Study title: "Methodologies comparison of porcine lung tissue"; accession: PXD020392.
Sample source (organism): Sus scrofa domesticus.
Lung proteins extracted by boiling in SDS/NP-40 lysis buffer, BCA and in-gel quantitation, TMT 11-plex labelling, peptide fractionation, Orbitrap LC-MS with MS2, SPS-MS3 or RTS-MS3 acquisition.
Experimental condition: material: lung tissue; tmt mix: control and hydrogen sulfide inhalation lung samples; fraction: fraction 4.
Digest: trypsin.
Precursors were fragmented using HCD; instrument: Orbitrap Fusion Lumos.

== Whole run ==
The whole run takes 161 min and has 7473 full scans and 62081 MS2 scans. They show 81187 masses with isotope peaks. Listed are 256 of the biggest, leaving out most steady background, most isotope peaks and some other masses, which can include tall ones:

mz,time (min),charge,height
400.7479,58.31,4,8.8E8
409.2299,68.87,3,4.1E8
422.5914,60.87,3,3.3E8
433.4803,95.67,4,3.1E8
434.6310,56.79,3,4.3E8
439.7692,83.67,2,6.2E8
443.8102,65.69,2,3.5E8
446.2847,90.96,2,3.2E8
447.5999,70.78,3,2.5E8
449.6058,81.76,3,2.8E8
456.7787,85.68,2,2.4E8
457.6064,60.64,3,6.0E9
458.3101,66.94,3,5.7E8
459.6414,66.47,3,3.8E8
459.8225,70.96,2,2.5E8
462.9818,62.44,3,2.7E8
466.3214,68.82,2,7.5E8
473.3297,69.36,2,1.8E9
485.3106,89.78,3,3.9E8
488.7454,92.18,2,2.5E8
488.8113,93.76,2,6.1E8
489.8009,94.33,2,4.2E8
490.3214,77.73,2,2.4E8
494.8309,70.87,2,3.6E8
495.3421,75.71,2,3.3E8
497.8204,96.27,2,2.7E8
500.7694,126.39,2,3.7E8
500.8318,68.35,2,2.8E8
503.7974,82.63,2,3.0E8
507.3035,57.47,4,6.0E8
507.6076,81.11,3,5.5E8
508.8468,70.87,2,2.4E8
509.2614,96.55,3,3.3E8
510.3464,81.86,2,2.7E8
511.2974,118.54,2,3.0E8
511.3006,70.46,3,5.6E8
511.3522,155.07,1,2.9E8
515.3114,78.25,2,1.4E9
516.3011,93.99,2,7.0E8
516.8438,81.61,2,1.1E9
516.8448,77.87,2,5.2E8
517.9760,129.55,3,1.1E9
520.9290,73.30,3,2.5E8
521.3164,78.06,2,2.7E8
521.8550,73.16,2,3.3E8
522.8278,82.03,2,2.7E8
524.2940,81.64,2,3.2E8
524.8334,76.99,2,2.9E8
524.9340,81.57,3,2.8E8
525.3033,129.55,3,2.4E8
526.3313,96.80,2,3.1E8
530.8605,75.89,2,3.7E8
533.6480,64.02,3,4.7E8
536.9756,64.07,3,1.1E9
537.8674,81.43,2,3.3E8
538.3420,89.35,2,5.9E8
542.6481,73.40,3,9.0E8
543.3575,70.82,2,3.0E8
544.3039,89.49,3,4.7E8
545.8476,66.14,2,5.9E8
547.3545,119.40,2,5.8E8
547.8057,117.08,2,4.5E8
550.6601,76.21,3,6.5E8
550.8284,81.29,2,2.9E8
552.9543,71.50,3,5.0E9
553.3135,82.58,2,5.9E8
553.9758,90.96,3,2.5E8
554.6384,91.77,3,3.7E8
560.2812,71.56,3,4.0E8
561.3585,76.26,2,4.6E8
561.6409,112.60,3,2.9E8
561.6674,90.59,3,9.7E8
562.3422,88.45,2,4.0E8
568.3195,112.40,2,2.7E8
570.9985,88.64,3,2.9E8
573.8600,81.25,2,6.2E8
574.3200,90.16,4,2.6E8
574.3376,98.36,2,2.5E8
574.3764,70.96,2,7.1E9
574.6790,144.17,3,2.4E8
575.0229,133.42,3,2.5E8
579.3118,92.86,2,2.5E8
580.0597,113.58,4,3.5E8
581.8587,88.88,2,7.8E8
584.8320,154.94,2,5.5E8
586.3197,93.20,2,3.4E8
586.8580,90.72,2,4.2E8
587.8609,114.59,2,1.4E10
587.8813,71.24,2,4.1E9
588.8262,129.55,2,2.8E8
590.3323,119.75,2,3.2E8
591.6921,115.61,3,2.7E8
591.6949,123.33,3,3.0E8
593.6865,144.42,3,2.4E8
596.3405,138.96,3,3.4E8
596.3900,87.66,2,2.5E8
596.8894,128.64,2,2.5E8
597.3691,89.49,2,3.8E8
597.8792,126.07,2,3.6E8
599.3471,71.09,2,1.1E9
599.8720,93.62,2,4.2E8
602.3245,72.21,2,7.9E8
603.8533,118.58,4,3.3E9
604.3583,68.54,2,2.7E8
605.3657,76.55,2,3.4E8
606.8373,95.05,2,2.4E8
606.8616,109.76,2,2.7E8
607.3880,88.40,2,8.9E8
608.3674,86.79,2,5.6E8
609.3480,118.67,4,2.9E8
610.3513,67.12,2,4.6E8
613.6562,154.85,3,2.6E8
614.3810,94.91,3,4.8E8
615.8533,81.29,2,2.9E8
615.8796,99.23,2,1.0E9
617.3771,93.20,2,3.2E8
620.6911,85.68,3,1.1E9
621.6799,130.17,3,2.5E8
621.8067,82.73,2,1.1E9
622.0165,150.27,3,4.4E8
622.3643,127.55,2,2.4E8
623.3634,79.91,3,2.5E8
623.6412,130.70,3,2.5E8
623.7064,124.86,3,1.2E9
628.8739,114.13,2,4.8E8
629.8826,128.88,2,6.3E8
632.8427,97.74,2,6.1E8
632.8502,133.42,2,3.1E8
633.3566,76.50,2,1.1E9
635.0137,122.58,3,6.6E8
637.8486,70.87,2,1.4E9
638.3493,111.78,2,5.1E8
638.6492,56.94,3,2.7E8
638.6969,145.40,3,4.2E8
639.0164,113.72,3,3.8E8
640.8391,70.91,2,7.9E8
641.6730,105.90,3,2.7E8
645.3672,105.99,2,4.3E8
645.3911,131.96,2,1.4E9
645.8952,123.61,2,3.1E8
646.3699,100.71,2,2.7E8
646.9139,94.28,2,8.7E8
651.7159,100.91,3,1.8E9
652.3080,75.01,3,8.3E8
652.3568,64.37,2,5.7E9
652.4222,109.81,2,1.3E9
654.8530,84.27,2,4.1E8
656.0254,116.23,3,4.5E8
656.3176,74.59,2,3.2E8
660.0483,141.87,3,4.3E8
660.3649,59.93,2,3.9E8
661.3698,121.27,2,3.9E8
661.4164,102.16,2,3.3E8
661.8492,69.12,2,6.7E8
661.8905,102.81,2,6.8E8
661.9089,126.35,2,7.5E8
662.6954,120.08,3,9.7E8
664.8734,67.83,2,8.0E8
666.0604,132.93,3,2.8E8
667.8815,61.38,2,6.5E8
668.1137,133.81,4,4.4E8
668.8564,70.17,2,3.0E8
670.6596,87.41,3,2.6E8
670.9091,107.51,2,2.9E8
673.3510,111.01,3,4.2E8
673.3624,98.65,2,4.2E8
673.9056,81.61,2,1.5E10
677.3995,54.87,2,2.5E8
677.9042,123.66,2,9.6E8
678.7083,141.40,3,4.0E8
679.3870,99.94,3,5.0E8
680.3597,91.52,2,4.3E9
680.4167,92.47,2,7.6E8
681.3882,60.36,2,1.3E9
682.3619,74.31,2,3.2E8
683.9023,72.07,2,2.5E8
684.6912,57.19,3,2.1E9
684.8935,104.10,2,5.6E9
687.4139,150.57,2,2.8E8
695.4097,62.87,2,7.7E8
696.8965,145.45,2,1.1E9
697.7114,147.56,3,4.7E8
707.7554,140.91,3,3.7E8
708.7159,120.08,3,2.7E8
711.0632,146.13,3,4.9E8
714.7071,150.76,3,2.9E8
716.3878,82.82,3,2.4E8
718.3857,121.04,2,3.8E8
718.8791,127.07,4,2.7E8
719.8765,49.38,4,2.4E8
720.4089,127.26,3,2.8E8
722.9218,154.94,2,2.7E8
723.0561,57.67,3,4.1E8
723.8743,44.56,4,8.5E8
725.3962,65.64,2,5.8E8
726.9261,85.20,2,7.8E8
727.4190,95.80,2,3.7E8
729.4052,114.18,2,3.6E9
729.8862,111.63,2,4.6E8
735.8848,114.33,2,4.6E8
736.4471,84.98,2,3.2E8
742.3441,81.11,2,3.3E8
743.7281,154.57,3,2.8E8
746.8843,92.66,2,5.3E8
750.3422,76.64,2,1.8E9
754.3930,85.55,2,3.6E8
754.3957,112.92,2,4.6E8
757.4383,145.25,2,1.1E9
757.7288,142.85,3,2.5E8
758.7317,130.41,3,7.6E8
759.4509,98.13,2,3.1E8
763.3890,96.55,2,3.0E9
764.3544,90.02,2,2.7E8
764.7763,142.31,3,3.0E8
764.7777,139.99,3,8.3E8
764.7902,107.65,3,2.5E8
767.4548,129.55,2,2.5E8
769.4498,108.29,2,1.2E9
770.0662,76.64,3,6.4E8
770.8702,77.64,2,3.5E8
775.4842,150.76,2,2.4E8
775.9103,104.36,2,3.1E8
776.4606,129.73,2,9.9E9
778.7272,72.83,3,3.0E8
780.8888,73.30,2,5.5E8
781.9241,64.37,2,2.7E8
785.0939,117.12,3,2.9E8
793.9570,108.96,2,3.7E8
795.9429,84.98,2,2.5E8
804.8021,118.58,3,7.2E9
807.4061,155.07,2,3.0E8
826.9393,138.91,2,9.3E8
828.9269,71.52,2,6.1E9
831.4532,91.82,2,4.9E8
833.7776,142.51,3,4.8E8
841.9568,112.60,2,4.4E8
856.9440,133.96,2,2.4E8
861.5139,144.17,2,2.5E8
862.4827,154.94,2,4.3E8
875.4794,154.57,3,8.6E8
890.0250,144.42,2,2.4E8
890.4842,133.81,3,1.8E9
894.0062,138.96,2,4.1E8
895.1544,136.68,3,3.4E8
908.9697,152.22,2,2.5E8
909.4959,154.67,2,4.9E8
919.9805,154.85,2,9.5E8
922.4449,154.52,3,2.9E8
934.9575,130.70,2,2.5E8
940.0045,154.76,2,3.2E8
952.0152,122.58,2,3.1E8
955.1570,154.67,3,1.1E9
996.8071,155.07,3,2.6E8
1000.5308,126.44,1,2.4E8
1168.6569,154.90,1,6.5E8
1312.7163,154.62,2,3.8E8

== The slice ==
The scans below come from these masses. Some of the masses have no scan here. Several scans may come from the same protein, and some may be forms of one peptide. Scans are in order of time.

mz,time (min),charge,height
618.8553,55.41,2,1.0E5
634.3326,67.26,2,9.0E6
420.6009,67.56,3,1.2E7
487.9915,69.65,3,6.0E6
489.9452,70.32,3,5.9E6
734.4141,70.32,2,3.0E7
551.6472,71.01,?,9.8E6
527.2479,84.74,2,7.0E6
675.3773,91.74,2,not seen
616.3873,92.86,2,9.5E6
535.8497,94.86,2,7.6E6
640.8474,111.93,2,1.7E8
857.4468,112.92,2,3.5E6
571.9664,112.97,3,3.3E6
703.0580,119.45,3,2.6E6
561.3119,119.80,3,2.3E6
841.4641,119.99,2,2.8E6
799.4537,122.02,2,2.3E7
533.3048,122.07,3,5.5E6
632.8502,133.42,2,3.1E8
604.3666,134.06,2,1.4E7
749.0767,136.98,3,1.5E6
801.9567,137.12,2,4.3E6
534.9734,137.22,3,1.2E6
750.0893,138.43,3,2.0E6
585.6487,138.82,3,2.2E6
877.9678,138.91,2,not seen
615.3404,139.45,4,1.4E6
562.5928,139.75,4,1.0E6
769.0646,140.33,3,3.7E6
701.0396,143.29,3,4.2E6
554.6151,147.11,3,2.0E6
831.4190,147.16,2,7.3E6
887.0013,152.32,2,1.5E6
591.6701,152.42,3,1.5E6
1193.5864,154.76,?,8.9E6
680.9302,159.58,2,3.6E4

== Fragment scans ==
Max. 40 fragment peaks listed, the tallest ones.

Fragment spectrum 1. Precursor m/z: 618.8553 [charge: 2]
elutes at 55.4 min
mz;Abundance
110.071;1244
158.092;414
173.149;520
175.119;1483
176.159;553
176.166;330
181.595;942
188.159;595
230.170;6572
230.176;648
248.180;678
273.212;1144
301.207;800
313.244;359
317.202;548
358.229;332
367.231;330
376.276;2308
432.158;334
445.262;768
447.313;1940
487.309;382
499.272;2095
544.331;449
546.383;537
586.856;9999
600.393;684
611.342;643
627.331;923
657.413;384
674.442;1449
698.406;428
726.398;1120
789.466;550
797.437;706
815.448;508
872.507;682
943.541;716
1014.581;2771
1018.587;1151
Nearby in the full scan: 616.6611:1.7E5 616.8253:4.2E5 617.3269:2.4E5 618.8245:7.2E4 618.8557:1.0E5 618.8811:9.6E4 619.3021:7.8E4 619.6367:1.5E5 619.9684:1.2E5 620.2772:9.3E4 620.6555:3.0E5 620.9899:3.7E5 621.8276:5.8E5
Annotation:
intact tag 230.170
a1 273.212
b1 301.207
y1 376.276
y2 447.313
b3-64 499.272
y3 546.383
prec-64^2 586.856
b4-64 627.331
y4-17 657.413
y4 674.442
b5-64 726.398
y5 789.466
b6-64 797.437
y6-64 872.507
Top candidate: [TMT6plex]-AM[Oxidation]DQVAK[TMT6plex] [99%]
Source protein: Adiposis regulatory factor (ADIRF, A0A8D1K8D8)

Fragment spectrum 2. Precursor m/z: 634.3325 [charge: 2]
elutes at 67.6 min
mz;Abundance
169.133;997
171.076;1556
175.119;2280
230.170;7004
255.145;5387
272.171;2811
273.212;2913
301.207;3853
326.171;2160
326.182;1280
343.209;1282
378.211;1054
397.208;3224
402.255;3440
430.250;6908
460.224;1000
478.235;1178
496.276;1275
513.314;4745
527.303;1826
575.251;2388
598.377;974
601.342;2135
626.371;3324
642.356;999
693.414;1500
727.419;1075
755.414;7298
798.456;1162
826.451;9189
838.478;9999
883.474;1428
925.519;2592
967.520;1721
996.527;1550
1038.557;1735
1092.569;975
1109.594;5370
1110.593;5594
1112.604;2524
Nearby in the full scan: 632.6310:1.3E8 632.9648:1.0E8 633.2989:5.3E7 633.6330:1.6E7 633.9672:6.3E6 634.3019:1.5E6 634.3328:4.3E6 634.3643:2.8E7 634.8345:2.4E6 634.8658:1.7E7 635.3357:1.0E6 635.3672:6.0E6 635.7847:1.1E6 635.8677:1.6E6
Annotation: none made
Top candidate: no peptide assigned
A peptide near this m/z would explain some peaks: [TMT6plex]-AEPVEAVAPR, charge 2, m/z 634.36; its peaks: y1 175.119, y2 272.171, y3 343.209, b2 430.250, y5 513.314, b3 527.303, b4 626.371, y6 642.356, b5 755.414, b6 826.451, y8 838.478, b7 925.519, y9 967.520

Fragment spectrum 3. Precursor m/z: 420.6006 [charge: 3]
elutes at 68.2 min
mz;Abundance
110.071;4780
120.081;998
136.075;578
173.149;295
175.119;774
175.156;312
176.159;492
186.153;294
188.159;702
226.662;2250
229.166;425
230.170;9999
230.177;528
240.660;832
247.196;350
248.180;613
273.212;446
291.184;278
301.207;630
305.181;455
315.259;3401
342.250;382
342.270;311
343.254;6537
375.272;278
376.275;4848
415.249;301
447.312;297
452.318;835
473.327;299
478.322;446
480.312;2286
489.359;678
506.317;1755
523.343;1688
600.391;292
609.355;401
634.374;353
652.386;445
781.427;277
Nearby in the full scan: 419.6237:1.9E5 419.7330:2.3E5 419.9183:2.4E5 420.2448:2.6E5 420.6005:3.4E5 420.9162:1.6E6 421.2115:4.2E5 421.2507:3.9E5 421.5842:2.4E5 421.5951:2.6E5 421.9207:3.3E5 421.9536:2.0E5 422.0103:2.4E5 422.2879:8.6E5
Annotation: none made
Top candidate: unassigned

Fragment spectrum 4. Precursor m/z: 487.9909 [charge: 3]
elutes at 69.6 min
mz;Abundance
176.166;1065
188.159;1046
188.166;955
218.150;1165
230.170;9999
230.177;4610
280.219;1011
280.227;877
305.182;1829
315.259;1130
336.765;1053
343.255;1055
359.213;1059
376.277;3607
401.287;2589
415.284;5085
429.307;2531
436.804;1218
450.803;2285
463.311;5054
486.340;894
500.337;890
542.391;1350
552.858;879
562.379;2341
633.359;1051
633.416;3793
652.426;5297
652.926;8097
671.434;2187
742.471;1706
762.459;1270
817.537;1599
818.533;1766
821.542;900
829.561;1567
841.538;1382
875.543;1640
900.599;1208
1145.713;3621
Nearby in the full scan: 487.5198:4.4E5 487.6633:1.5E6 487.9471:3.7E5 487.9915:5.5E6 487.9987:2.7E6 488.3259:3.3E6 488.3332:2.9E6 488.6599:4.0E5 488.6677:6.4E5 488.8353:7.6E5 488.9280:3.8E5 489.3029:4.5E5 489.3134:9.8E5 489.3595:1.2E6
Annotation:
intact tag 230.170
y1 376.277
b3^2 415.284
b4^2 450.803
y2 463.311
b5^2 500.337
y3 562.379
y4 633.416
y5 762.459
b3 829.561
y6 875.543
b4 900.599
Top candidate: [TMT6plex]-K[TMT6plex]LEAVSK[TMT6plex] [99%]
Source protein: Matrilin-1 (MATN1, A0A4X1SK61)

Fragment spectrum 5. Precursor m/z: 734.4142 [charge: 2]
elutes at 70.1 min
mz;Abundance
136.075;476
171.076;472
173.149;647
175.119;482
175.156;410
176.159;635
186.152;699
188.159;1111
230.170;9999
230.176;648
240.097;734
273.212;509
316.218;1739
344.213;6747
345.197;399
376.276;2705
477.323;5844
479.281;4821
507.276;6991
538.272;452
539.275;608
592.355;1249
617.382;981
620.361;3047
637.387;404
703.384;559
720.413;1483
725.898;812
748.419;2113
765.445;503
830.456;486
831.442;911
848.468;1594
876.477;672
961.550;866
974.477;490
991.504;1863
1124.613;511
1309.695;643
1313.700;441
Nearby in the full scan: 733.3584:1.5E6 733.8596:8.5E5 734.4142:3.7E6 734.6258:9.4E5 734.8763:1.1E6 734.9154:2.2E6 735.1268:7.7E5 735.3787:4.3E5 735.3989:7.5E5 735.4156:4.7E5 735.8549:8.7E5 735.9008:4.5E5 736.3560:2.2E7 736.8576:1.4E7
Annotation:
Imm-Y 136.075
intact tag 230.170
a1 316.218
b1 344.213
y1 376.276
y2 477.323
a2 479.281
b2 507.276
y3 592.355
b3 620.361
y4-17 703.384
y4 720.413
prec-17^2 725.898
b4 748.419
y5-18 830.456
y5-17 831.442
y5 848.468
b5 876.477
y6 961.550
b6-17 974.477
b6 991.504
y7 1124.613
Top candidate: [TMT6plex]-NYIQQDTK[TMT6plex] [99%]
Source protein: Annexin A2 (ANXA2, P19620)

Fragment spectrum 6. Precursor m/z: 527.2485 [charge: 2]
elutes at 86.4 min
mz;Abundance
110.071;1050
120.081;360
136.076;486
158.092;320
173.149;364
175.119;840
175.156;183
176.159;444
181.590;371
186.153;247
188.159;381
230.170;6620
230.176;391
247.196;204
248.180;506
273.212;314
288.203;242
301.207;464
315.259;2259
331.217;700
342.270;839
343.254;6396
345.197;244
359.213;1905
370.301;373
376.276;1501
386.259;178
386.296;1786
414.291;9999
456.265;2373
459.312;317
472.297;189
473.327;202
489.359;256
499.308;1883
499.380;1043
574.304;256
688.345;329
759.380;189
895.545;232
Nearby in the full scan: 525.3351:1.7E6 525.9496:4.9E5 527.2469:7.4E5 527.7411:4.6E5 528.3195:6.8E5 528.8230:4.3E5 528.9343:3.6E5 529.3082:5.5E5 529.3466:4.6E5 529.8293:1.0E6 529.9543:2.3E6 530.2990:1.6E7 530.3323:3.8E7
Annotation: none made
Top candidate: unknown

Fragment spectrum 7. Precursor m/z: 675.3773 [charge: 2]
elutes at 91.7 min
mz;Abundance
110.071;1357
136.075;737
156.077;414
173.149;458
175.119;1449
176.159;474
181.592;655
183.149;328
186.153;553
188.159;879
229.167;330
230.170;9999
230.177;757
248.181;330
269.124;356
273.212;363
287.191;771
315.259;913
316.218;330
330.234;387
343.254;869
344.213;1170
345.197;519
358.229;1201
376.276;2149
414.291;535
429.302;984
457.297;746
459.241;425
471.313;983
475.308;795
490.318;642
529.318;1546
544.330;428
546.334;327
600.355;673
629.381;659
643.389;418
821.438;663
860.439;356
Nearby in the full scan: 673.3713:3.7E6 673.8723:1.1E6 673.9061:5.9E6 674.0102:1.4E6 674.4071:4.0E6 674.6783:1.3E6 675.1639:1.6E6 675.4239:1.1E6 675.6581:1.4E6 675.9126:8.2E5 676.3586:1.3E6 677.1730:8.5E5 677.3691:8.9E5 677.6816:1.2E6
Annotation:
intact tag 230.170
a1 315.259
b1 343.254
y1 376.276
b2 414.291
y2 490.318
b3 529.318
b4 600.355
y5 821.438
b6 860.439
Top candidate: [TMT6plex]-IADAMENK[TMT6plex] [99%]
Source protein: Guanine nucleotide-binding protein-like 3-like protein (GNL3L, A0A8D1GIU8)

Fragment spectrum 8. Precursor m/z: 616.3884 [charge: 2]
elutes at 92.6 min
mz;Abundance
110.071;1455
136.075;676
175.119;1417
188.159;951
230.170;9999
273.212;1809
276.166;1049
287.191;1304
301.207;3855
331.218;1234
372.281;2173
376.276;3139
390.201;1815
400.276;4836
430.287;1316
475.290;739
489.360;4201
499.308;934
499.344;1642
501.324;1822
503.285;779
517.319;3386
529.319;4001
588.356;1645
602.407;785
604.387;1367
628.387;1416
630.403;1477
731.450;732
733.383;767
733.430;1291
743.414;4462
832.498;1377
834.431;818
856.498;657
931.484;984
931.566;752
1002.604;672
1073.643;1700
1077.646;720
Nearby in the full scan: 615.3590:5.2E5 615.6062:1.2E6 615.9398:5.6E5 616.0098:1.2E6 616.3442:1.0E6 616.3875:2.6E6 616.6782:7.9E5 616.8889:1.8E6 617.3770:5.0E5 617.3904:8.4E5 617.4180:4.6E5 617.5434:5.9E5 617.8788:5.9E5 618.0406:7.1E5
Annotation:
intact tag 230.170
a1 273.212
b1 301.207
a2 372.281
y1 376.276
b2 400.276
y2 489.360
b3 499.344
y3 604.387
b4 628.387
y4 733.430
b5 743.414
y5 832.498
b6 856.498
y6 931.566
Top candidate: [TMT6plex]-AVVEDLK[TMT6plex] [99%]
Source protein: E3 ubiquitin-protein ligase RNF213 (A0A8D1MAW5)

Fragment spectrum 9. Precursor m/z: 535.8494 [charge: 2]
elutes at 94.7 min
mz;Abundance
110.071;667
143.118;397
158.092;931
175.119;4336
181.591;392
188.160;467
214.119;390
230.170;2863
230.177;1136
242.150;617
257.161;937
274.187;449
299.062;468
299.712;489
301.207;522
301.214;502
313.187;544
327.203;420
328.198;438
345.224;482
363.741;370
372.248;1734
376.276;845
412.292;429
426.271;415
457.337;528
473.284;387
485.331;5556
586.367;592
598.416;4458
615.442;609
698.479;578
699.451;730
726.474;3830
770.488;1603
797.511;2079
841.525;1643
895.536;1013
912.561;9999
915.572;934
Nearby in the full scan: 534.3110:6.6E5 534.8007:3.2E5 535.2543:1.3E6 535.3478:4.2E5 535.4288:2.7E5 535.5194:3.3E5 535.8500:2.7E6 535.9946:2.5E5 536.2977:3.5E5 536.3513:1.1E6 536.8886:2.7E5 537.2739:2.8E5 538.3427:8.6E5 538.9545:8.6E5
Annotation:
y1-17 158.092
y1 175.119
intact tag 230.170
internal LQ 242.150
y2-17 257.161
y2 274.187
b1 301.207
internal LQA 313.187
y3-17 328.198
y3 345.224
b2 372.248
internal ALLQ 426.271
a3 457.337
y4 473.284
b3 485.331
y5 586.367
b4 598.416
a5 698.479
y6 699.451
b5 726.474
y7 770.488
b6 797.511
Top candidate: [TMT6plex]-AALLQAVR [99%]
Source protein: Matrilin-1 (MATN1, A0A4X1SK61)

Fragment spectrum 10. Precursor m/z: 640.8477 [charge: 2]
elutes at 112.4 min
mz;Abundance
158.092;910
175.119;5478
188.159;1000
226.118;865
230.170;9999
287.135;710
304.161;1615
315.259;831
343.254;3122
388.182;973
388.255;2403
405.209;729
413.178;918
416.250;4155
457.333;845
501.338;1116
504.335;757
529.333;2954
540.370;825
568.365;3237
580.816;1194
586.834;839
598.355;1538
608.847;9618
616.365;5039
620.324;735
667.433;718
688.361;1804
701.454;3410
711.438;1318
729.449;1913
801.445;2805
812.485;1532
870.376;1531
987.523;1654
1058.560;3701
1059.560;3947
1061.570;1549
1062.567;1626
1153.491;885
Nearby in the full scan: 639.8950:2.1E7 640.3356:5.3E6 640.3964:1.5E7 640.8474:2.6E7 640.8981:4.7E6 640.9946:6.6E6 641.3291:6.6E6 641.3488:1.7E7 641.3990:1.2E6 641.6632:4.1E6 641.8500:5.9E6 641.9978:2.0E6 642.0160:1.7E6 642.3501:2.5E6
Annotation:
y1-17 158.092
y1 175.119
intact tag 230.170
y2-17 287.135
y2 304.161
y3-17 388.182
a1 388.255
y3 405.209
b1 416.250
a2 501.338
b2 529.333
b3-18 598.355
prec-64^2 608.847
b3 616.365
y6-64 688.361
a4 701.454
b4-18 711.438
b4 729.449
y7-64 801.445
b5-64 812.485
Top candidate: [TMT6plex]-WISIM[Oxidation]TER [99%]
Source protein: Annexin A2 (ANXA2, P19620)

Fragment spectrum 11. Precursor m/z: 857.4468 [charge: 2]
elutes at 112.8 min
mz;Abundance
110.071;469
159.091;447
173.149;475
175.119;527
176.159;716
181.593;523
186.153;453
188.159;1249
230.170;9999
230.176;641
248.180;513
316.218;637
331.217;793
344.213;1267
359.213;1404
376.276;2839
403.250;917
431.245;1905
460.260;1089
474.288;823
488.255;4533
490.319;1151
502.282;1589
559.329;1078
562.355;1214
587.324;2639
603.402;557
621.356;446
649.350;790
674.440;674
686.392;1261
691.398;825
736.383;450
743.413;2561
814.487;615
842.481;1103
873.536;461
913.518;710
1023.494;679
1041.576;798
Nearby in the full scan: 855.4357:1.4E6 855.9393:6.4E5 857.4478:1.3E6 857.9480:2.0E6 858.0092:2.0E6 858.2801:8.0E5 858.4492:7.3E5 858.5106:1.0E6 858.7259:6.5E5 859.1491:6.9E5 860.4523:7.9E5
Annotation:
Imm-W 159.091
intact tag 230.170
a1 316.218
b1 344.213
y1 376.276
a2 403.250
b2 431.245
a3 474.288
b3 502.282
y2 562.355
a4 621.356
b4 649.350
y3 691.398
b5 736.383
b8 1023.494
Top candidate: [TMT6plex]-NSAFSTADEWK[TMT6plex] [99%]
Source protein: E3 ubiquitin-protein ligase RNF213 (A0A8D1MAW5)
Another precursor seems to contribute: [TMT6plex]-EEVVGVAQAINK[TMT6plex], charge 2, m/z 858.01; its peaks: b2 488.255, y2 490.319, b3 587.324, y3 603.402, y4 674.440, b4 686.392, b5 743.413, b6 842.481, y6 873.536, b7 913.518, b8 1041.576

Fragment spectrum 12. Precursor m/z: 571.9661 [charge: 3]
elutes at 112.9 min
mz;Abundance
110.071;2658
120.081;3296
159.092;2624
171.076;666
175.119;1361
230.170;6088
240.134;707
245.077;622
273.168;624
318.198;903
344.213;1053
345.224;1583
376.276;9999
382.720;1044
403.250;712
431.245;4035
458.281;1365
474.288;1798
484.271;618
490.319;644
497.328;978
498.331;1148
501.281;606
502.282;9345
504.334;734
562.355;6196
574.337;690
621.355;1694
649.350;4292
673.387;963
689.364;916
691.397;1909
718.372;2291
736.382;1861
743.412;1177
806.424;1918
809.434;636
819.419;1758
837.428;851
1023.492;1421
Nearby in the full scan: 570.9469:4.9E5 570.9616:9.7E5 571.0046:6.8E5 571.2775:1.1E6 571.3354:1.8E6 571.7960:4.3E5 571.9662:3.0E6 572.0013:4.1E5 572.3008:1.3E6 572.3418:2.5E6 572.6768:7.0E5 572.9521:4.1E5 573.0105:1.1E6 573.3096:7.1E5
Same neutral mass as scan 11, at another charge and at about the same time. Recurring here: scan 11's b2, b3, b4, b5, b8, y1, y2 and y3.
Annotation:
Imm-F 120.081
Imm-W 159.092
intact tag 230.170
internal DE 245.077
y2-17^2 273.168
b1 344.213
y1 376.276
a2 403.250
b2 431.245
a3 474.288
b3-18 484.271
b3 502.282
y2 562.355
a4 621.355
b4 649.350
y3-18 673.387
y3 691.397
b5-18 718.372
b5 736.382
y4 806.424
a6 809.434
b6-18 819.419
b6 837.428
b8 1023.492
Top candidate: [TMT6plex]-NSAFSTADEWK[TMT6plex] [99%]
Source protein: E3 ubiquitin-protein ligase RNF213 (A0A8D1MAW5)

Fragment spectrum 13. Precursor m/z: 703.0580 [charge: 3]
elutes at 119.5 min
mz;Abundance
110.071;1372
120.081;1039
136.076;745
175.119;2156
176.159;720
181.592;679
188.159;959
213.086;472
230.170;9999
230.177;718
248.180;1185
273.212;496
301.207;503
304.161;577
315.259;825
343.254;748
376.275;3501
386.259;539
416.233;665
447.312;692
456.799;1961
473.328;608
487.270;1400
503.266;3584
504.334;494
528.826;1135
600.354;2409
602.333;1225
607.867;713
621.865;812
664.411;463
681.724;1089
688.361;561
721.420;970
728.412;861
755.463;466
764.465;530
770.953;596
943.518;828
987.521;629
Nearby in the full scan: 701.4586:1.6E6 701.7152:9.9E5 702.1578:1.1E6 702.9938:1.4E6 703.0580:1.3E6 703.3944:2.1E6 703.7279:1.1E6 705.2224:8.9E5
Annotation:
y1 175.119
intact tag 230.170
y2 304.161
b3 503.266
b6^2 528.826
b4 602.333
b7^2 621.865
prec-64^3 681.724
y6-64 688.361
y8-64 987.521
Top candidate: [TMT6plex]-GTDVPK[TMT6plex]WISIM[Oxidation]TER [90%]
Source protein: Annexin A2 (ANXA2, P19620)

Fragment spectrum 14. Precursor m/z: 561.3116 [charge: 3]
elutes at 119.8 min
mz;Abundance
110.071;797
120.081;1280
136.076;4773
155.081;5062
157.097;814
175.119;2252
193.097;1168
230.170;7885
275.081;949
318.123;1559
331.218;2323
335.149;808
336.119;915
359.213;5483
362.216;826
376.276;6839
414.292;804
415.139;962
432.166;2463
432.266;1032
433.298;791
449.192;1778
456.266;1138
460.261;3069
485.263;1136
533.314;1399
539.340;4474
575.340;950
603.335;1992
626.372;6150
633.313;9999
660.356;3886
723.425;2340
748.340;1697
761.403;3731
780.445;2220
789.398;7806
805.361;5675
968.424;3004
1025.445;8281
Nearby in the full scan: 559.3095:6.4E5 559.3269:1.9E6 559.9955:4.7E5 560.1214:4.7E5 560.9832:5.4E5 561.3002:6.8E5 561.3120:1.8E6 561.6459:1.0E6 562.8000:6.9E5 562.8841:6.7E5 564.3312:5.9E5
Annotation:
Imm-F 120.081
Imm-Y 136.076
internal GP 155.081
intact tag 230.170
a1 331.218
b1 359.213
y4^2 362.216
y1 376.276
b2 456.266
y2 539.340
a3 575.340
b3 603.335
y3 626.372
b4 660.356
y4 723.425
a5 761.403
y5 780.445
b5 789.398
Top candidate: [TMT6plex]-EPFGEIGPSYK[TMT6plex] [99%]
Source protein: E3 ubiquitin-protein ligase RNF213 (A0A8D1MAW5)

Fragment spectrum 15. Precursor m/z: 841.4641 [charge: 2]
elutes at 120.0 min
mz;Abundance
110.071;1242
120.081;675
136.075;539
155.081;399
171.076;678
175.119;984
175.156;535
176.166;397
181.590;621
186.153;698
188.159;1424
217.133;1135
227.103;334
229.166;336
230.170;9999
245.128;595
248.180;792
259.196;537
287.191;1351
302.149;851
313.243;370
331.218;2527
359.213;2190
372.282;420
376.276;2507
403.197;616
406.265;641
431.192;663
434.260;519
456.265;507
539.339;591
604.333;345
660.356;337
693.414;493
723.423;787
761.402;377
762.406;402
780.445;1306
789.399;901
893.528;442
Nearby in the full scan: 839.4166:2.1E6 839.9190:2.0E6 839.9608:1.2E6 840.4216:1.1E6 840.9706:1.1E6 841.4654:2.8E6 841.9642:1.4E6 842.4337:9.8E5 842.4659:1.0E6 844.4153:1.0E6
Same neutral mass as scan 14, in a different charge state and at about the same time. Shared peaks include scan 14's b1, b2, b4, b5, y1, y2, y4 and y5.
Annotation:
Imm-F 120.081
Imm-Y 136.075
intact tag 230.170
internal PFG 302.149
a1 331.218
b1 359.213
y1 376.276
internal PFGE 431.192
b2 456.265
y2 539.339
b4 660.356
y4 723.423
a5 761.402
y5 780.445
b5 789.399
y6 893.528
Top candidate: [TMT6plex]-EPFGEIGPSYK[TMT6plex] [99%]
Source protein: E3 ubiquitin-protein ligase RNF213 (A0A8D1MAW5)

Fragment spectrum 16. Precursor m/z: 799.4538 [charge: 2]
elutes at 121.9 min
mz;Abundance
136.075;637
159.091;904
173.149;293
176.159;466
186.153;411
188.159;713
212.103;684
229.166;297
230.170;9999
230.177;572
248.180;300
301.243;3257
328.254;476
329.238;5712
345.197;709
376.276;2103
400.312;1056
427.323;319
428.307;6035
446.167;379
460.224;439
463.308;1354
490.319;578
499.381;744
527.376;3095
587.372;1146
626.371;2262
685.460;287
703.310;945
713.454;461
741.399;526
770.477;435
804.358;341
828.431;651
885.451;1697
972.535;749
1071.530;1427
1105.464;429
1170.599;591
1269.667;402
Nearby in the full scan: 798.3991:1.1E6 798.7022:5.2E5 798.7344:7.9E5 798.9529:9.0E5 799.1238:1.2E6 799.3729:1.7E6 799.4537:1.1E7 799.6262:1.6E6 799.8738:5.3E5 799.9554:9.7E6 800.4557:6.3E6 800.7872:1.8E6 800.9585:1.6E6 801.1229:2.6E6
Annotation:
Imm-Y 136.075
Imm-W 159.091
intact tag 230.170
a1 301.243
b1 329.238
y1 376.276
a2 400.312
b2 428.307
internal WGSD 446.167
y2 463.308
a3 499.381
b3 527.376
y3 626.371
a4 685.460
b4 713.454
y4 741.399
b5 770.477
y5 828.431
y6 885.451
b7 972.535
y7 1071.530
y8 1170.599
y9 1269.667
Top candidate: [TMT6plex]-VVVWGSDYSK[TMT6plex] [99%]
Source protein: EMAP like 2 (EML2, A0A4X1VWI6)

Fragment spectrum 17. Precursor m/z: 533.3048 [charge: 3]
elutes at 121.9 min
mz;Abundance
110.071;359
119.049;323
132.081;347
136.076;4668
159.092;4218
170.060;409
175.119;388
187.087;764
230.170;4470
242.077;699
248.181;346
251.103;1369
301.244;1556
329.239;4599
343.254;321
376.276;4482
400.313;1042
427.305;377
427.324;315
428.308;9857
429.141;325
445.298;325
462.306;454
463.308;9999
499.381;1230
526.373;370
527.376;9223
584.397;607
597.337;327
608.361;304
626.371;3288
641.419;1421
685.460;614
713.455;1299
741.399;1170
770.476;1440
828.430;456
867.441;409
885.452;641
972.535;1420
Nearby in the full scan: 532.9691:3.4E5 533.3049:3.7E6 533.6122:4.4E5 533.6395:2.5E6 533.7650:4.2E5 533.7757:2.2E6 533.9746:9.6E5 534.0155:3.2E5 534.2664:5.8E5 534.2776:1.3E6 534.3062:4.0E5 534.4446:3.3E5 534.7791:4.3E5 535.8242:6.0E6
Same neutral mass as scan 16, in a different charge state and at about the same time. Shared peaks include that scan's b5, b7, y1, y2, y3, y4, y5 and y6.
Annotation:
Imm-Y 136.076
Imm-W 159.092
intact tag 230.170
internal YS 251.103
a1 301.244
b1 329.239
y1 376.276
a2 400.313
b2 428.308
y2-18 445.298
y2 463.308
a3 499.381
b3 527.376
y3-18 608.361
y3 626.371
a4 685.460
b4 713.455
y4 741.399
b5 770.476
y5 828.430
y6-18 867.441
y6 885.452
b7 972.535
Top candidate: [TMT6plex]-VVVWGSDYSK[TMT6plex] [99%]
Source protein: EMAP like 2 (EML2, A0A4X1VWI6)

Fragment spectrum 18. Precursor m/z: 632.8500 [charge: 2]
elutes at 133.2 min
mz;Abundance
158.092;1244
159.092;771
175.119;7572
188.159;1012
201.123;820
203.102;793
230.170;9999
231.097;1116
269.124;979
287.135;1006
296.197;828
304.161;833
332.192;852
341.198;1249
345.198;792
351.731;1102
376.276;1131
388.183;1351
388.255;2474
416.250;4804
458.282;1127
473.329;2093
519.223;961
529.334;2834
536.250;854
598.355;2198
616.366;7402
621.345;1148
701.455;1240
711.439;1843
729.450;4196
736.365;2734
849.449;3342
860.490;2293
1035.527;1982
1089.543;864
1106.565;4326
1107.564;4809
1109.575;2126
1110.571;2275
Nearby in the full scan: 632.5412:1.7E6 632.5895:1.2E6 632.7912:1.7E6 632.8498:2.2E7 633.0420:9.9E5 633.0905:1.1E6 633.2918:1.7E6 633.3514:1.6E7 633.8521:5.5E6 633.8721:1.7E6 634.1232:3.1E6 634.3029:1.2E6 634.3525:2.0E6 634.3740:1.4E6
Compared with scan 10, this peptide measures about 16.00 Da lighter. Recurring here: that scan's b1, b2, b3, b4, y1 and y2.
Annotation:
y1-17 158.092
Imm-W 159.092
y1 175.119
internal IS 201.123
internal TE-28 203.102
intact tag 230.170
internal TE 231.097
y2-17 287.135
y2 304.161
y3-17 388.183
a1 388.255
b1 416.250
y4-17 519.223
b2 529.334
y4 536.250
b3-18 598.355
b3 616.366
a4 701.455
b4-18 711.439
b4 729.450
y6 736.365
y7 849.449
b5 860.490
Top candidate: [TMT6plex]-WISIMTER [99%]
Source protein: Annexin A2 (ANXA2, P19620)

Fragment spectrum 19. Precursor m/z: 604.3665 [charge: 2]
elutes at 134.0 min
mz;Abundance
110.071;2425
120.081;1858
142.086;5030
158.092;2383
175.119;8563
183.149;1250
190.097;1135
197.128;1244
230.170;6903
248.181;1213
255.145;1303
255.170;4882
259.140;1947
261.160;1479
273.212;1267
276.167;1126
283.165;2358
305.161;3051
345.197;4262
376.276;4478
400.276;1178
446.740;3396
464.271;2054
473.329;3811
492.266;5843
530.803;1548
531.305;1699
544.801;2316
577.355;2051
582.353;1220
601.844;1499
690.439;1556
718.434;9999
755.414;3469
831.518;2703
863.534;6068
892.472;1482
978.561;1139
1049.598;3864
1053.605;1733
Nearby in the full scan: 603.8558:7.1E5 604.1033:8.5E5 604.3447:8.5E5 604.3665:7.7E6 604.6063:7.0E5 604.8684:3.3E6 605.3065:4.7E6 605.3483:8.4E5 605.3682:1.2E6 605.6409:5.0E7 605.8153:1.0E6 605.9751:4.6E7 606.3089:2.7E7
Annotation:
Imm-F 120.081
y1-17 158.092
y1 175.119
intact tag 230.170
y2-17 259.140
internal FL 261.160
y2 276.167
b1 345.197
a2 464.271
b2 492.266
a3 577.355
a4 690.439
b4 718.434
b5 831.518
y7 863.534
Top candidate: [TMT6plex]-DFLLLTTR [99%]
Source protein: E3 ubiquitin-protein ligase RNF213 (A0A8D1MAW5)

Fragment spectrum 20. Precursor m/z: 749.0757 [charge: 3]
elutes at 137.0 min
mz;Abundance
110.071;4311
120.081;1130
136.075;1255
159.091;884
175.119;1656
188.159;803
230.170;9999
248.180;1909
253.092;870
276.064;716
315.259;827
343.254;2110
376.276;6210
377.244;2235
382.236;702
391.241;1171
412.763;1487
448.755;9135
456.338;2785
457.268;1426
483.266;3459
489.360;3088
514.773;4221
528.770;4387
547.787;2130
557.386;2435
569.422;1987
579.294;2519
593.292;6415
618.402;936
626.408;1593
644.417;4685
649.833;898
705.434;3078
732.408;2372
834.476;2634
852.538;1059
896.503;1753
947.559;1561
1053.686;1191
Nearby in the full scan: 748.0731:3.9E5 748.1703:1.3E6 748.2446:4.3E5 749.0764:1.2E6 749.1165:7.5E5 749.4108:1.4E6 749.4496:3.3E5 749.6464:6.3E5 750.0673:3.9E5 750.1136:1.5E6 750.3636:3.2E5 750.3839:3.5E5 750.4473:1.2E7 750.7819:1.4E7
Annotation:
Imm-H 110.071
intact tag 230.170
internal HD 253.092
internal DC[Carbamidomethyl] 276.064
a1 315.259
b1 343.254
y1 376.276
b5-18^2 382.236
b5^2 391.241
b6^2 448.755
b2 456.338
y2 489.360
b7^2 528.770
b3 557.386
b8^2 593.292
y3 618.402
b4-18 626.408
b4 644.417
b9^2 649.833
y4 705.434
y5 834.476
b6 896.503
y6 947.559
Top candidate: [TMT6plex]-LLTSHDC[Carbamidomethyl]ELLESELK[TMT6plex] [99%]
Source protein: E3 ubiquitin-protein ligase RNF213 (A0A8D1MAW5)

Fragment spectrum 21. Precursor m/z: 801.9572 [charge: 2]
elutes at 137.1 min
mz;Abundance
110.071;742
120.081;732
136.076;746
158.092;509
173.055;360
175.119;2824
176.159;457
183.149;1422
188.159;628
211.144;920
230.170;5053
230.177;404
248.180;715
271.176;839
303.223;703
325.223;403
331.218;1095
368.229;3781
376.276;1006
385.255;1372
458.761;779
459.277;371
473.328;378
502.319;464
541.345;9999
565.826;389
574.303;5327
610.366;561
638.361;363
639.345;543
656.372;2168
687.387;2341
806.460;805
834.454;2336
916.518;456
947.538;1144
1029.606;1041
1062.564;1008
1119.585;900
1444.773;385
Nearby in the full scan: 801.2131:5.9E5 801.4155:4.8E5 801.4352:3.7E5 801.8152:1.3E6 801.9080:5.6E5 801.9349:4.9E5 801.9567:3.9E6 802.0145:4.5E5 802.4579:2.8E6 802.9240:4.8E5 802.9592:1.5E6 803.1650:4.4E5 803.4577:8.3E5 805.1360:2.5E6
Annotation:
Imm-F 120.081
y1-17 158.092
internal N[Deamidated]G 173.055
y1 175.119
internal PL-28 183.149
internal PL 211.144
intact tag 230.170
y2-17 271.176
a1 303.223
b1 331.218
y3-17 368.229
y3 385.255
y8^2 458.761
b2 459.277
y5 541.345
b3 574.303
y6-17 639.345
y6 656.372
b4 687.387
a5 806.460
b5 834.454
y8 916.518
b6 947.538
y9 1029.606
b7 1062.564
b8 1119.585
Top candidate: [TMT6plex]-TQDLFLN[Deamidated]GVPLR [99%]
Source protein: E3 ubiquitin-protein ligase RNF213 (A0A8D1MAW5)

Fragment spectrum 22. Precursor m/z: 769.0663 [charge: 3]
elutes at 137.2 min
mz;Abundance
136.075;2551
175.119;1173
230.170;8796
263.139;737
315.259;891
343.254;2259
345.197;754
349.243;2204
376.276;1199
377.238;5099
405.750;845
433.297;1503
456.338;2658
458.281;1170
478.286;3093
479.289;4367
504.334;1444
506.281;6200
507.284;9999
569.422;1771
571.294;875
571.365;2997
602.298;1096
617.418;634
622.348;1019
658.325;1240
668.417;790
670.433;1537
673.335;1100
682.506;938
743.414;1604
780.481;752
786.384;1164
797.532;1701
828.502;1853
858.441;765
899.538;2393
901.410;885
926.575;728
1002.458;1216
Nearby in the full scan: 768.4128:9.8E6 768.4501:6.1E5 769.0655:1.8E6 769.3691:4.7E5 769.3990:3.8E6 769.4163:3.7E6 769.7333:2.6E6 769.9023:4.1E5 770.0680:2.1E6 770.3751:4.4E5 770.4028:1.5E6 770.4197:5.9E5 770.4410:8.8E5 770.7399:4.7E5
Annotation:
y1 175.119
intact tag 230.170
a1 315.259
b1 343.254
b2 456.338
b3 569.422
b4 682.506
y7 743.414
b5 797.532
y8 858.441
b6 926.575
Top candidate: [TMT6plex]-IIILDEADSM[Oxidation]TDGAQQALR [99%]
Source protein: Replication factor C subunit 2 (A0A480WXG9)

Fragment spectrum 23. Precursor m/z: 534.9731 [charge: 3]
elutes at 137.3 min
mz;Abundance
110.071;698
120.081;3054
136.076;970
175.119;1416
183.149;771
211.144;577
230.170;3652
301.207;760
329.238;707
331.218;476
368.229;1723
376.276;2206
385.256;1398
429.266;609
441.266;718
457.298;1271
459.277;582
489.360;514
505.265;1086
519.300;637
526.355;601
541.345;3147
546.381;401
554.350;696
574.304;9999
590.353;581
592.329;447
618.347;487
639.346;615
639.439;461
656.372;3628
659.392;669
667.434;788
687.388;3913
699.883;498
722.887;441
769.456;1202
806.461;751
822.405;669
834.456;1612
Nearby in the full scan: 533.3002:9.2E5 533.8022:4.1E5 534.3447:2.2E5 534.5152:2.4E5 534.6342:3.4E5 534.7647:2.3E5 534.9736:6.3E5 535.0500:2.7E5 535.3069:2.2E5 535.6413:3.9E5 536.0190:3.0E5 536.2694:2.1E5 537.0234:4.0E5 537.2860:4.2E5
The same neutral mass as scan 21, at another charge and at about the same time. Shared peaks include scan 21's b2, b3, b4, b5, y1, y3, y5 and y6.
Annotation:
Imm-F 120.081
y1 175.119
internal PL-28 183.149
internal PL 211.144
intact tag 230.170
b1 331.218
y3-17 368.229
y3 385.256
b2-18 441.266
b2 459.277
y5 541.345
b3 574.304
y6-17 639.346
y6 656.372
a4 659.392
b4 687.388
y7 769.456
a5 806.461
b5 834.456
Top candidate: [TMT6plex]-TQDLFLN[Deamidated]GVPLR [99%]
Source protein: E3 ubiquitin-protein ligase RNF213 (A0A8D1MAW5)

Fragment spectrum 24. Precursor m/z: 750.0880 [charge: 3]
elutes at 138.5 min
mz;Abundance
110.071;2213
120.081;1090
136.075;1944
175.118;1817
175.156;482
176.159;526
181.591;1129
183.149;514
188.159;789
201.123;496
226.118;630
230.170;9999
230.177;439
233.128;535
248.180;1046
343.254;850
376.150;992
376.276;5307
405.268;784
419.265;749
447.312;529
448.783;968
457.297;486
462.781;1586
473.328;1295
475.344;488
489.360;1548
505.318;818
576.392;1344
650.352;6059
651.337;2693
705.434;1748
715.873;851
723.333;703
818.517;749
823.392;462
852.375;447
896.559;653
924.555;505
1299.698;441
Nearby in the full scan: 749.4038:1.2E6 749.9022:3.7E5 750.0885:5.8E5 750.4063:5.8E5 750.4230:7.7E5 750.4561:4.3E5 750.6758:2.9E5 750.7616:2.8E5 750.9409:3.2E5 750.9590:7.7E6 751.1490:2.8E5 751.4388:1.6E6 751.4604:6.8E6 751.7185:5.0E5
Annotation:
Imm-Y 136.075
internal SI 201.123
intact tag 230.170
internal PYD 376.150
y1 376.276
b3^2 419.265
b4^2 462.781
y2 489.360
y3 576.392
b7^2 650.352
y4 705.434
b8^2 715.873
y5 818.517
a4 896.559
b4 924.555
b7 1299.698
Top candidate: [TMT6plex]-K[TMT6plex]SYSPYDMLESIK[TMT6plex] [99%]
Source protein: Annexin A2 (ANXA2, P19620)

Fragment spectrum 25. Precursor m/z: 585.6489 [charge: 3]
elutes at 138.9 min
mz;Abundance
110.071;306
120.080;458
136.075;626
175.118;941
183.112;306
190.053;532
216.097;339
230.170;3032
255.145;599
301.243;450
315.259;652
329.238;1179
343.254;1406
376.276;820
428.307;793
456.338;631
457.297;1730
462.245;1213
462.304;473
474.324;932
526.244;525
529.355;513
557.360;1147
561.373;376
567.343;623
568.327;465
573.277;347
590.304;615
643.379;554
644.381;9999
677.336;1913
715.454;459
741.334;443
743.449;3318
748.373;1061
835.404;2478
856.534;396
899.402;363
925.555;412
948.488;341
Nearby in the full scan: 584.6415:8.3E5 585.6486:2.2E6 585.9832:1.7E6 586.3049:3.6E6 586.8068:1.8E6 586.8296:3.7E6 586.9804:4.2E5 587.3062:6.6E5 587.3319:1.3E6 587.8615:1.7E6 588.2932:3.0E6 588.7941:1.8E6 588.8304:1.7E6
Annotation:
Imm-F 120.080
y1 175.118
internal SQ 216.097
intact tag 230.170
a1 301.243
b1 329.238
b2 428.307
y4-64 462.245
y4 526.244
b3 529.355
y5-64 590.304
b4 644.381
y6-64 677.336
a5 715.454
y6 741.334
b5 743.449
y7-64 748.373
y8-64 835.404
b6 856.534
y8 899.402
b7-18 925.555
y9-64 948.488
Top candidate: [TMT6plex]-VVTDVLSASQGFM[Oxidation]R [99%]
Source protein: E3 ubiquitin-protein ligase RNF213 (A0A8D1MAW5)

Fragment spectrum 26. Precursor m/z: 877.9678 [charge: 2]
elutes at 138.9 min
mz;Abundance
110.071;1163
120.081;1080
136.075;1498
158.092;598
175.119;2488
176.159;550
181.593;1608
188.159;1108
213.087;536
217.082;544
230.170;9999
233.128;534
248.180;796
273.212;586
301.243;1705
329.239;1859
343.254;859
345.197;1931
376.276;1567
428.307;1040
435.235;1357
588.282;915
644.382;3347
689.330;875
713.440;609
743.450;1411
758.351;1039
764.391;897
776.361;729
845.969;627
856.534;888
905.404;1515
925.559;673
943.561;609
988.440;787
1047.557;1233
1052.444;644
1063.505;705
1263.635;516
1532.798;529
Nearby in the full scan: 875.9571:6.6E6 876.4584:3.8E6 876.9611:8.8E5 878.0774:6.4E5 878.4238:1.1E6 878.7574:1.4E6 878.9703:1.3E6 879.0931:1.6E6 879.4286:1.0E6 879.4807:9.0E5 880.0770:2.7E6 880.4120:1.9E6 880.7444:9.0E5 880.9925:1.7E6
Same neutral mass as scan 25, at another charge and at about the same time. Recurring here: that scan's b1, b2, b4, b5, b6 and y1.
Annotation:
Imm-F 120.081
y1-17 158.092
y1 175.119
intact tag 230.170
a1 301.243
b1 329.239
b2 428.307
b4 644.382
b5 743.450
prec-64^2 845.969
b6 856.534
b7-18 925.559
b7 943.561
y10-64 1047.557
y12-64 1263.635
Top candidate: [TMT6plex]-VVTDVLSASQGFM[Oxidation]R [99%]
Source protein: E3 ubiquitin-protein ligase RNF213 (A0A8D1MAW5)

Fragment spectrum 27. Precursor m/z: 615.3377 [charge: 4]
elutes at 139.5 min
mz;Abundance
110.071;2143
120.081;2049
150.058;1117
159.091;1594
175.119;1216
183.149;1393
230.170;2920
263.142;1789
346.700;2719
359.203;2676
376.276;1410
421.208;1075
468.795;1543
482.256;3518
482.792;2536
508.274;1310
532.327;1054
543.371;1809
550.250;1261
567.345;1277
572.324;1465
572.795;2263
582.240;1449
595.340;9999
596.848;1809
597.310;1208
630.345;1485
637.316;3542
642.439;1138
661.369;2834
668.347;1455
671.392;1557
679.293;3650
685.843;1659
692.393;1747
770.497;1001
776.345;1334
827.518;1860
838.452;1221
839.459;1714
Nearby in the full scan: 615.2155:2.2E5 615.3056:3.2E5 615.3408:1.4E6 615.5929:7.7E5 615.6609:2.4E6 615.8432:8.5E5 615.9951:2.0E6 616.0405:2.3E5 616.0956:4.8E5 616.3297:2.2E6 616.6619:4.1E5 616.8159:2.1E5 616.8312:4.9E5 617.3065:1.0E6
Annotation:
Imm-H 110.071
Imm-W 159.091
y1 175.119
intact tag 230.170
y3 359.203
b7^2 482.792
b8^2 532.327
b3 543.371
b9^2 596.848
y5 597.310
b4 642.439
b10^2 661.369
y6 668.347
b5 770.497
b6 827.518
y8 838.452
b13^2 839.459
Top candidate: [TMT6plex]-SLLVQGHVEELWGLATHPSR [99%]
Source protein: EMAP like 2 (EML2, A0A4X1VWI6)

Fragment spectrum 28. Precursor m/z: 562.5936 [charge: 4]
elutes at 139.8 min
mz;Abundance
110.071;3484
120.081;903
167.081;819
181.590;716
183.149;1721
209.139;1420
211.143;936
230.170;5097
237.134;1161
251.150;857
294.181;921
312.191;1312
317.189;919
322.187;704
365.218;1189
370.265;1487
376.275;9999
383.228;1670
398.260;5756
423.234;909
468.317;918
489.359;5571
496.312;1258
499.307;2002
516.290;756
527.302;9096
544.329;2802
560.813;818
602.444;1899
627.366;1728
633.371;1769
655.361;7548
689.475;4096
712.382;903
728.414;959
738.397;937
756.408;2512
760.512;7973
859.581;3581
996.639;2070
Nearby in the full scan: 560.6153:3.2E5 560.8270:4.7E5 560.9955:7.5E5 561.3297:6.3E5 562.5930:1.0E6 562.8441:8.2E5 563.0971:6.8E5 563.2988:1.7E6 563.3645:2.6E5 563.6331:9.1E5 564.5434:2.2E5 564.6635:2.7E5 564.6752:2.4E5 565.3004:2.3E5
Annotation:
Imm-H 110.071
internal PL-28 183.149
internal HV-28 209.139
internal PL 211.143
intact tag 230.170
internal HV 237.134
internal LH 251.150
internal TPL-18 294.181
internal TPL 312.191
internal ALH 322.187
a2 370.265
y1 376.275
internal PLTA 383.228
b2 398.260
internal TALH 423.234
y2 489.359
internal PLTAL 496.312
a3 499.307
b3 527.302
y3 602.444
a4 627.366
internal PLTALH 633.371
b4 655.361
y4 689.475
a5 728.414
b5-18 738.397
b5 756.408
y5 760.512
y6 859.581
y7 996.639
Top candidate: [TMT6plex]-PAEQTPLTALHVASLIK[TMT6plex] [90%]
Source protein: Aldehyde dehydrogenase 1A1 (ALDH1A1, I3LRS5)

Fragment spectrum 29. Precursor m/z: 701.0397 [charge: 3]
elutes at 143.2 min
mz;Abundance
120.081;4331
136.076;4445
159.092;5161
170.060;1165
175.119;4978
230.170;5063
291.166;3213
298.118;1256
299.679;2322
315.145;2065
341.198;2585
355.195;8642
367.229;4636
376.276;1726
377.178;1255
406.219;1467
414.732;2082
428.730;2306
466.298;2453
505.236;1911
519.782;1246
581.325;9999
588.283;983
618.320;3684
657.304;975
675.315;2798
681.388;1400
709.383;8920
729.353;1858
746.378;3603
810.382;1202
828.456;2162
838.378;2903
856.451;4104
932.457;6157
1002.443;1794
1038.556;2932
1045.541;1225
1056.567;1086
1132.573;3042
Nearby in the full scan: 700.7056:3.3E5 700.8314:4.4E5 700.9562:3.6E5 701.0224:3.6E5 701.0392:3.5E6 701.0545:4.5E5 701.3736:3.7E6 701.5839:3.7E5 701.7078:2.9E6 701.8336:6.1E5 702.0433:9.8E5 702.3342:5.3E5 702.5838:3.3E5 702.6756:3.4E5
Annotation:
Imm-F 120.081
Imm-W 159.092
y1 175.119
intact tag 230.170
b3^2 291.166
internal WQ 315.145
b4^2 355.195
b1 367.229
y3 377.178
b5^2 428.730
b2 466.298
y4 505.236
b7-18^2 519.782
b3 581.325
y5 618.320
a4 681.388
b4 709.383
y6-17 729.353
y6 746.378
a5 828.456
b5 856.451
y7 932.457
b7-18 1038.556
y8 1045.541
b7 1056.567
y9 1132.573
Top candidate: [TMT6plex]-HVDQFLSIWQLQSDR [99%]
Source protein: E3 ubiquitin-protein ligase RNF213 (A0A8D1MAW5)

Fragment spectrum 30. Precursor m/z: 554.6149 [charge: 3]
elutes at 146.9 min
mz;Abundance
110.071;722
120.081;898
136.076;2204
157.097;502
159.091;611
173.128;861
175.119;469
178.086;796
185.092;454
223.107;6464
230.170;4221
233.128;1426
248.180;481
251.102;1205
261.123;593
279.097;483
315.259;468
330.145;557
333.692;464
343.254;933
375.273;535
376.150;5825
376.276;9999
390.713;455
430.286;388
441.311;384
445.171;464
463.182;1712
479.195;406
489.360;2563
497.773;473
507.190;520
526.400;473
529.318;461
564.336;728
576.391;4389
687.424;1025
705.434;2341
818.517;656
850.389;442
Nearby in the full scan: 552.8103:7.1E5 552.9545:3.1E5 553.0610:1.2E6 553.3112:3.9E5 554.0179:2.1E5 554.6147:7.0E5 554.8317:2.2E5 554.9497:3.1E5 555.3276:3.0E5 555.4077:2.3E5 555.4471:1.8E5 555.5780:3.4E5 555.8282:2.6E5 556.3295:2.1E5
Against scan 24, this peptide measures about 586.42 Da lighter. Shared peaks include that scan's y1, y2, y3, y4 and y5.
Annotation:
Imm-Y 136.076
internal SP-28 157.097
internal SP 185.092
a2 223.107
intact tag 230.170
internal PY-28 233.128
b2 251.102
internal PY 261.123
internal YD 279.097
internal PYD 376.150
y1 376.276
internal SPYD 463.182
y2 489.360
internal PYDM 507.190
y3 576.391
y4-18 687.424
y4 705.434
y5 818.517
Top candidate: SYSPYDMLESIK[TMT6plex] [99%]
Source protein: Annexin A2 (ANXA2, P19620)

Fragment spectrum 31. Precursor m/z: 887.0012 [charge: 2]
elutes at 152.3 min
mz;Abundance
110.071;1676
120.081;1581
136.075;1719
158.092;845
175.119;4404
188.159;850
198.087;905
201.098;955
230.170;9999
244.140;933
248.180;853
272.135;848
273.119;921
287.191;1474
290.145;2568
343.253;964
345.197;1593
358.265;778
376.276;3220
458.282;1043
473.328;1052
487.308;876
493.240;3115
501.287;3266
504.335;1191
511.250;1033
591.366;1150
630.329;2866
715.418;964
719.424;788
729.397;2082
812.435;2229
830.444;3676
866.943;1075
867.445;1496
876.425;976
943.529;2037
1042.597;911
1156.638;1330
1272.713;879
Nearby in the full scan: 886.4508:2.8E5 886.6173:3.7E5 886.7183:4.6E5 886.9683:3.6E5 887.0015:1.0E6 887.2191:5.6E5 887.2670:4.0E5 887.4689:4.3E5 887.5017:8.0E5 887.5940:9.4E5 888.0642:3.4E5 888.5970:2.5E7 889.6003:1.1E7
Annotation:
y1-17 158.092
y1 175.119
intact tag 230.170
y2-18 272.135
y2-17 273.119
b1 287.191
y2 290.145
a2 358.265
b3 501.287
b4 630.329
b5 729.397
b6-18 812.435
b6 830.444
b7 943.529
b8 1042.597
b9 1156.638
y11 1272.713
Top candidate: [TMT6plex]-GVDEVTIVNILTN[Deamidated]R [99%]
Source protein: Annexin A2 (ANXA2, P19620)

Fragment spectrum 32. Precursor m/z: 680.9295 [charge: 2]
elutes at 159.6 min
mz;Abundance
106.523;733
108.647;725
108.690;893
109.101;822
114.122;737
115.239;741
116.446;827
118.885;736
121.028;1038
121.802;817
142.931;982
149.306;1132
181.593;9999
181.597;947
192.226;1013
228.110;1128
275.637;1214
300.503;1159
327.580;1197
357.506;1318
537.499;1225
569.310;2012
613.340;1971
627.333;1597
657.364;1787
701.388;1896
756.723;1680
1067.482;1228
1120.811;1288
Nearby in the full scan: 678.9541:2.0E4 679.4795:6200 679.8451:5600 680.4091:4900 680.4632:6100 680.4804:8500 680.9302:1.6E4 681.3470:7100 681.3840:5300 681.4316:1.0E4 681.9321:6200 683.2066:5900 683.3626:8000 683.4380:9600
Annotation: none made
Top candidate: no reliable match

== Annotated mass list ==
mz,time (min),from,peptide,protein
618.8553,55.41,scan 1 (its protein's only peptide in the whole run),[TMT6plex]-AM[Oxidation]DQVAK[TMT6plex],ADIRF (rests on one peptide)
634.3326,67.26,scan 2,unlabelled,-
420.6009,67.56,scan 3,unlabelled,-
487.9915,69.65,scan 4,[TMT6plex]-K[TMT6plex]LEAVSK[TMT6plex],MATN1
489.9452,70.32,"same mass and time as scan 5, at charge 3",[TMT6plex]-NYIQQDTK[TMT6plex],ANXA2
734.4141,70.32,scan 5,[TMT6plex]-NYIQQDTK[TMT6plex],ANXA2
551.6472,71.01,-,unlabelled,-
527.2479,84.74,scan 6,unlabelled,-
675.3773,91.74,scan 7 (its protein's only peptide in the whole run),[TMT6plex]-IADAMENK[TMT6plex],GNL3L (rests on one peptide)
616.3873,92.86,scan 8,[TMT6plex]-AVVEDLK[TMT6plex],E3 ubiquitin-protein ligase RNF213 (A0A8D1MAW5)
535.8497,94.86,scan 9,[TMT6plex]-AALLQAVR,MATN1
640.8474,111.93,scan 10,[TMT6plex]-WISIM[Oxidation]TER,ANXA2
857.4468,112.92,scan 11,[TMT6plex]-NSAFSTADEWK[TMT6plex],E3 ubiquitin-protein ligase RNF213 (A0A8D1MAW5)
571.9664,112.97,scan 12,[TMT6plex]-NSAFSTADEWK[TMT6plex],E3 ubiquitin-protein ligase RNF213 (A0A8D1MAW5)
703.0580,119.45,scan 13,[TMT6plex]-GTDVPK[TMT6plex]WISIM[Oxidation]TER,ANXA2
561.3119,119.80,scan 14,[TMT6plex]-EPFGEIGPSYK[TMT6plex],E3 ubiquitin-protein ligase RNF213 (A0A8D1MAW5)
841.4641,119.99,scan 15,[TMT6plex]-EPFGEIGPSYK[TMT6plex],E3 ubiquitin-protein ligase RNF213 (A0A8D1MAW5)
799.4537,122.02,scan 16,[TMT6plex]-VVVWGSDYSK[TMT6plex],EML2
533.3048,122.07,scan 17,[TMT6plex]-VVVWGSDYSK[TMT6plex],EML2
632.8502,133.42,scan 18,[TMT6plex]-WISIMTER,ANXA2
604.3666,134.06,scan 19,[TMT6plex]-DFLLLTTR,E3 ubiquitin-protein ligase RNF213 (A0A8D1MAW5)
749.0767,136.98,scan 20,[TMT6plex]-LLTSHDC[Carbamidomethyl]ELLESELK[TMT6plex],E3 ubiquitin-protein ligase RNF213 (A0A8D1MAW5)
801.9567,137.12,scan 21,[TMT6plex]-TQDLFLN[Deamidated]GVPLR,E3 ubiquitin-protein ligase RNF213 (A0A8D1MAW5)
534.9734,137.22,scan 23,[TMT6plex]-TQDLFLN[Deamidated]GVPLR,E3 ubiquitin-protein ligase RNF213 (A0A8D1MAW5)
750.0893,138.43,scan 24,[TMT6plex]-K[TMT6plex]SYSPYDMLESIK[TMT6plex],ANXA2
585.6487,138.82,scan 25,[TMT6plex]-VVTDVLSASQGFM[Oxidation]R,E3 ubiquitin-protein ligase RNF213 (A0A8D1MAW5)
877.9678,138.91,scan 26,[TMT6plex]-VVTDVLSASQGFM[Oxidation]R,E3 ubiquitin-protein ligase RNF213 (A0A8D1MAW5)
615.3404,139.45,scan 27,[TMT6plex]-SLLVQGHVEELWGLATHPSR,EML2
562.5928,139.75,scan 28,[TMT6plex]-PAEQTPLTALHVASLIK[TMT6plex],ALDH1A1
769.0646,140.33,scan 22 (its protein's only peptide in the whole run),[TMT6plex]-IIILDEADSM[Oxidation]TDGAQQALR,Replication factor C subunit 2 (A0A480WXG9) (rests on one peptide)
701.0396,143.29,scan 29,[TMT6plex]-HVDQFLSIWQLQSDR,E3 ubiquitin-protein ligase RNF213 (A0A8D1MAW5)
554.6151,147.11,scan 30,SYSPYDMLESIK[TMT6plex],ANXA2
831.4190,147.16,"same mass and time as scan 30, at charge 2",SYSPYDMLESIK[TMT6plex],ANXA2
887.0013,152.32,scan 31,[TMT6plex]-GVDEVTIVNILTN[Deamidated]R,ANXA2
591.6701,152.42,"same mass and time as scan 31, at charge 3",[TMT6plex]-GVDEVTIVNILTN[Deamidated]R,ANXA2
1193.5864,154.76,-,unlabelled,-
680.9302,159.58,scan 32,unlabelled,-

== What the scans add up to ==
- Scans 4 and 9: 2 peptides of Matrilin-1 (MATN1, A0A4X1SK61). These scans cover residues 102-109 and 480-486 of its 496 residues.
- Scans 5, 10, 13, 18, 24, 30 and 31: 6 peptides of Annexin A2 (ANXA2, P19620). These scans cover residues 50-63, 207-220, 233-245 and 317-324 of its 339 residues.
- Scans 8, 11, 12, 14, 15, 19, 20, 21, 23, 25, 26 and 29: 8 peptides of E3 ubiquitin-protein ligase RNF213 (A0A8D1MAW5). These scans cover residues 1184-1198, 2670-2683, 2778-2789, 3235-3241, 3373-3387, 3813-3820, 4230-4240 and 5190-5200 of its 5299 residues.
- Scans 16, 17 and 27: 2 peptides of EMAP like 2 (EML2, A0A4X1VWI6). These scans cover residues 518-527 and 570-589 of its 849 residues.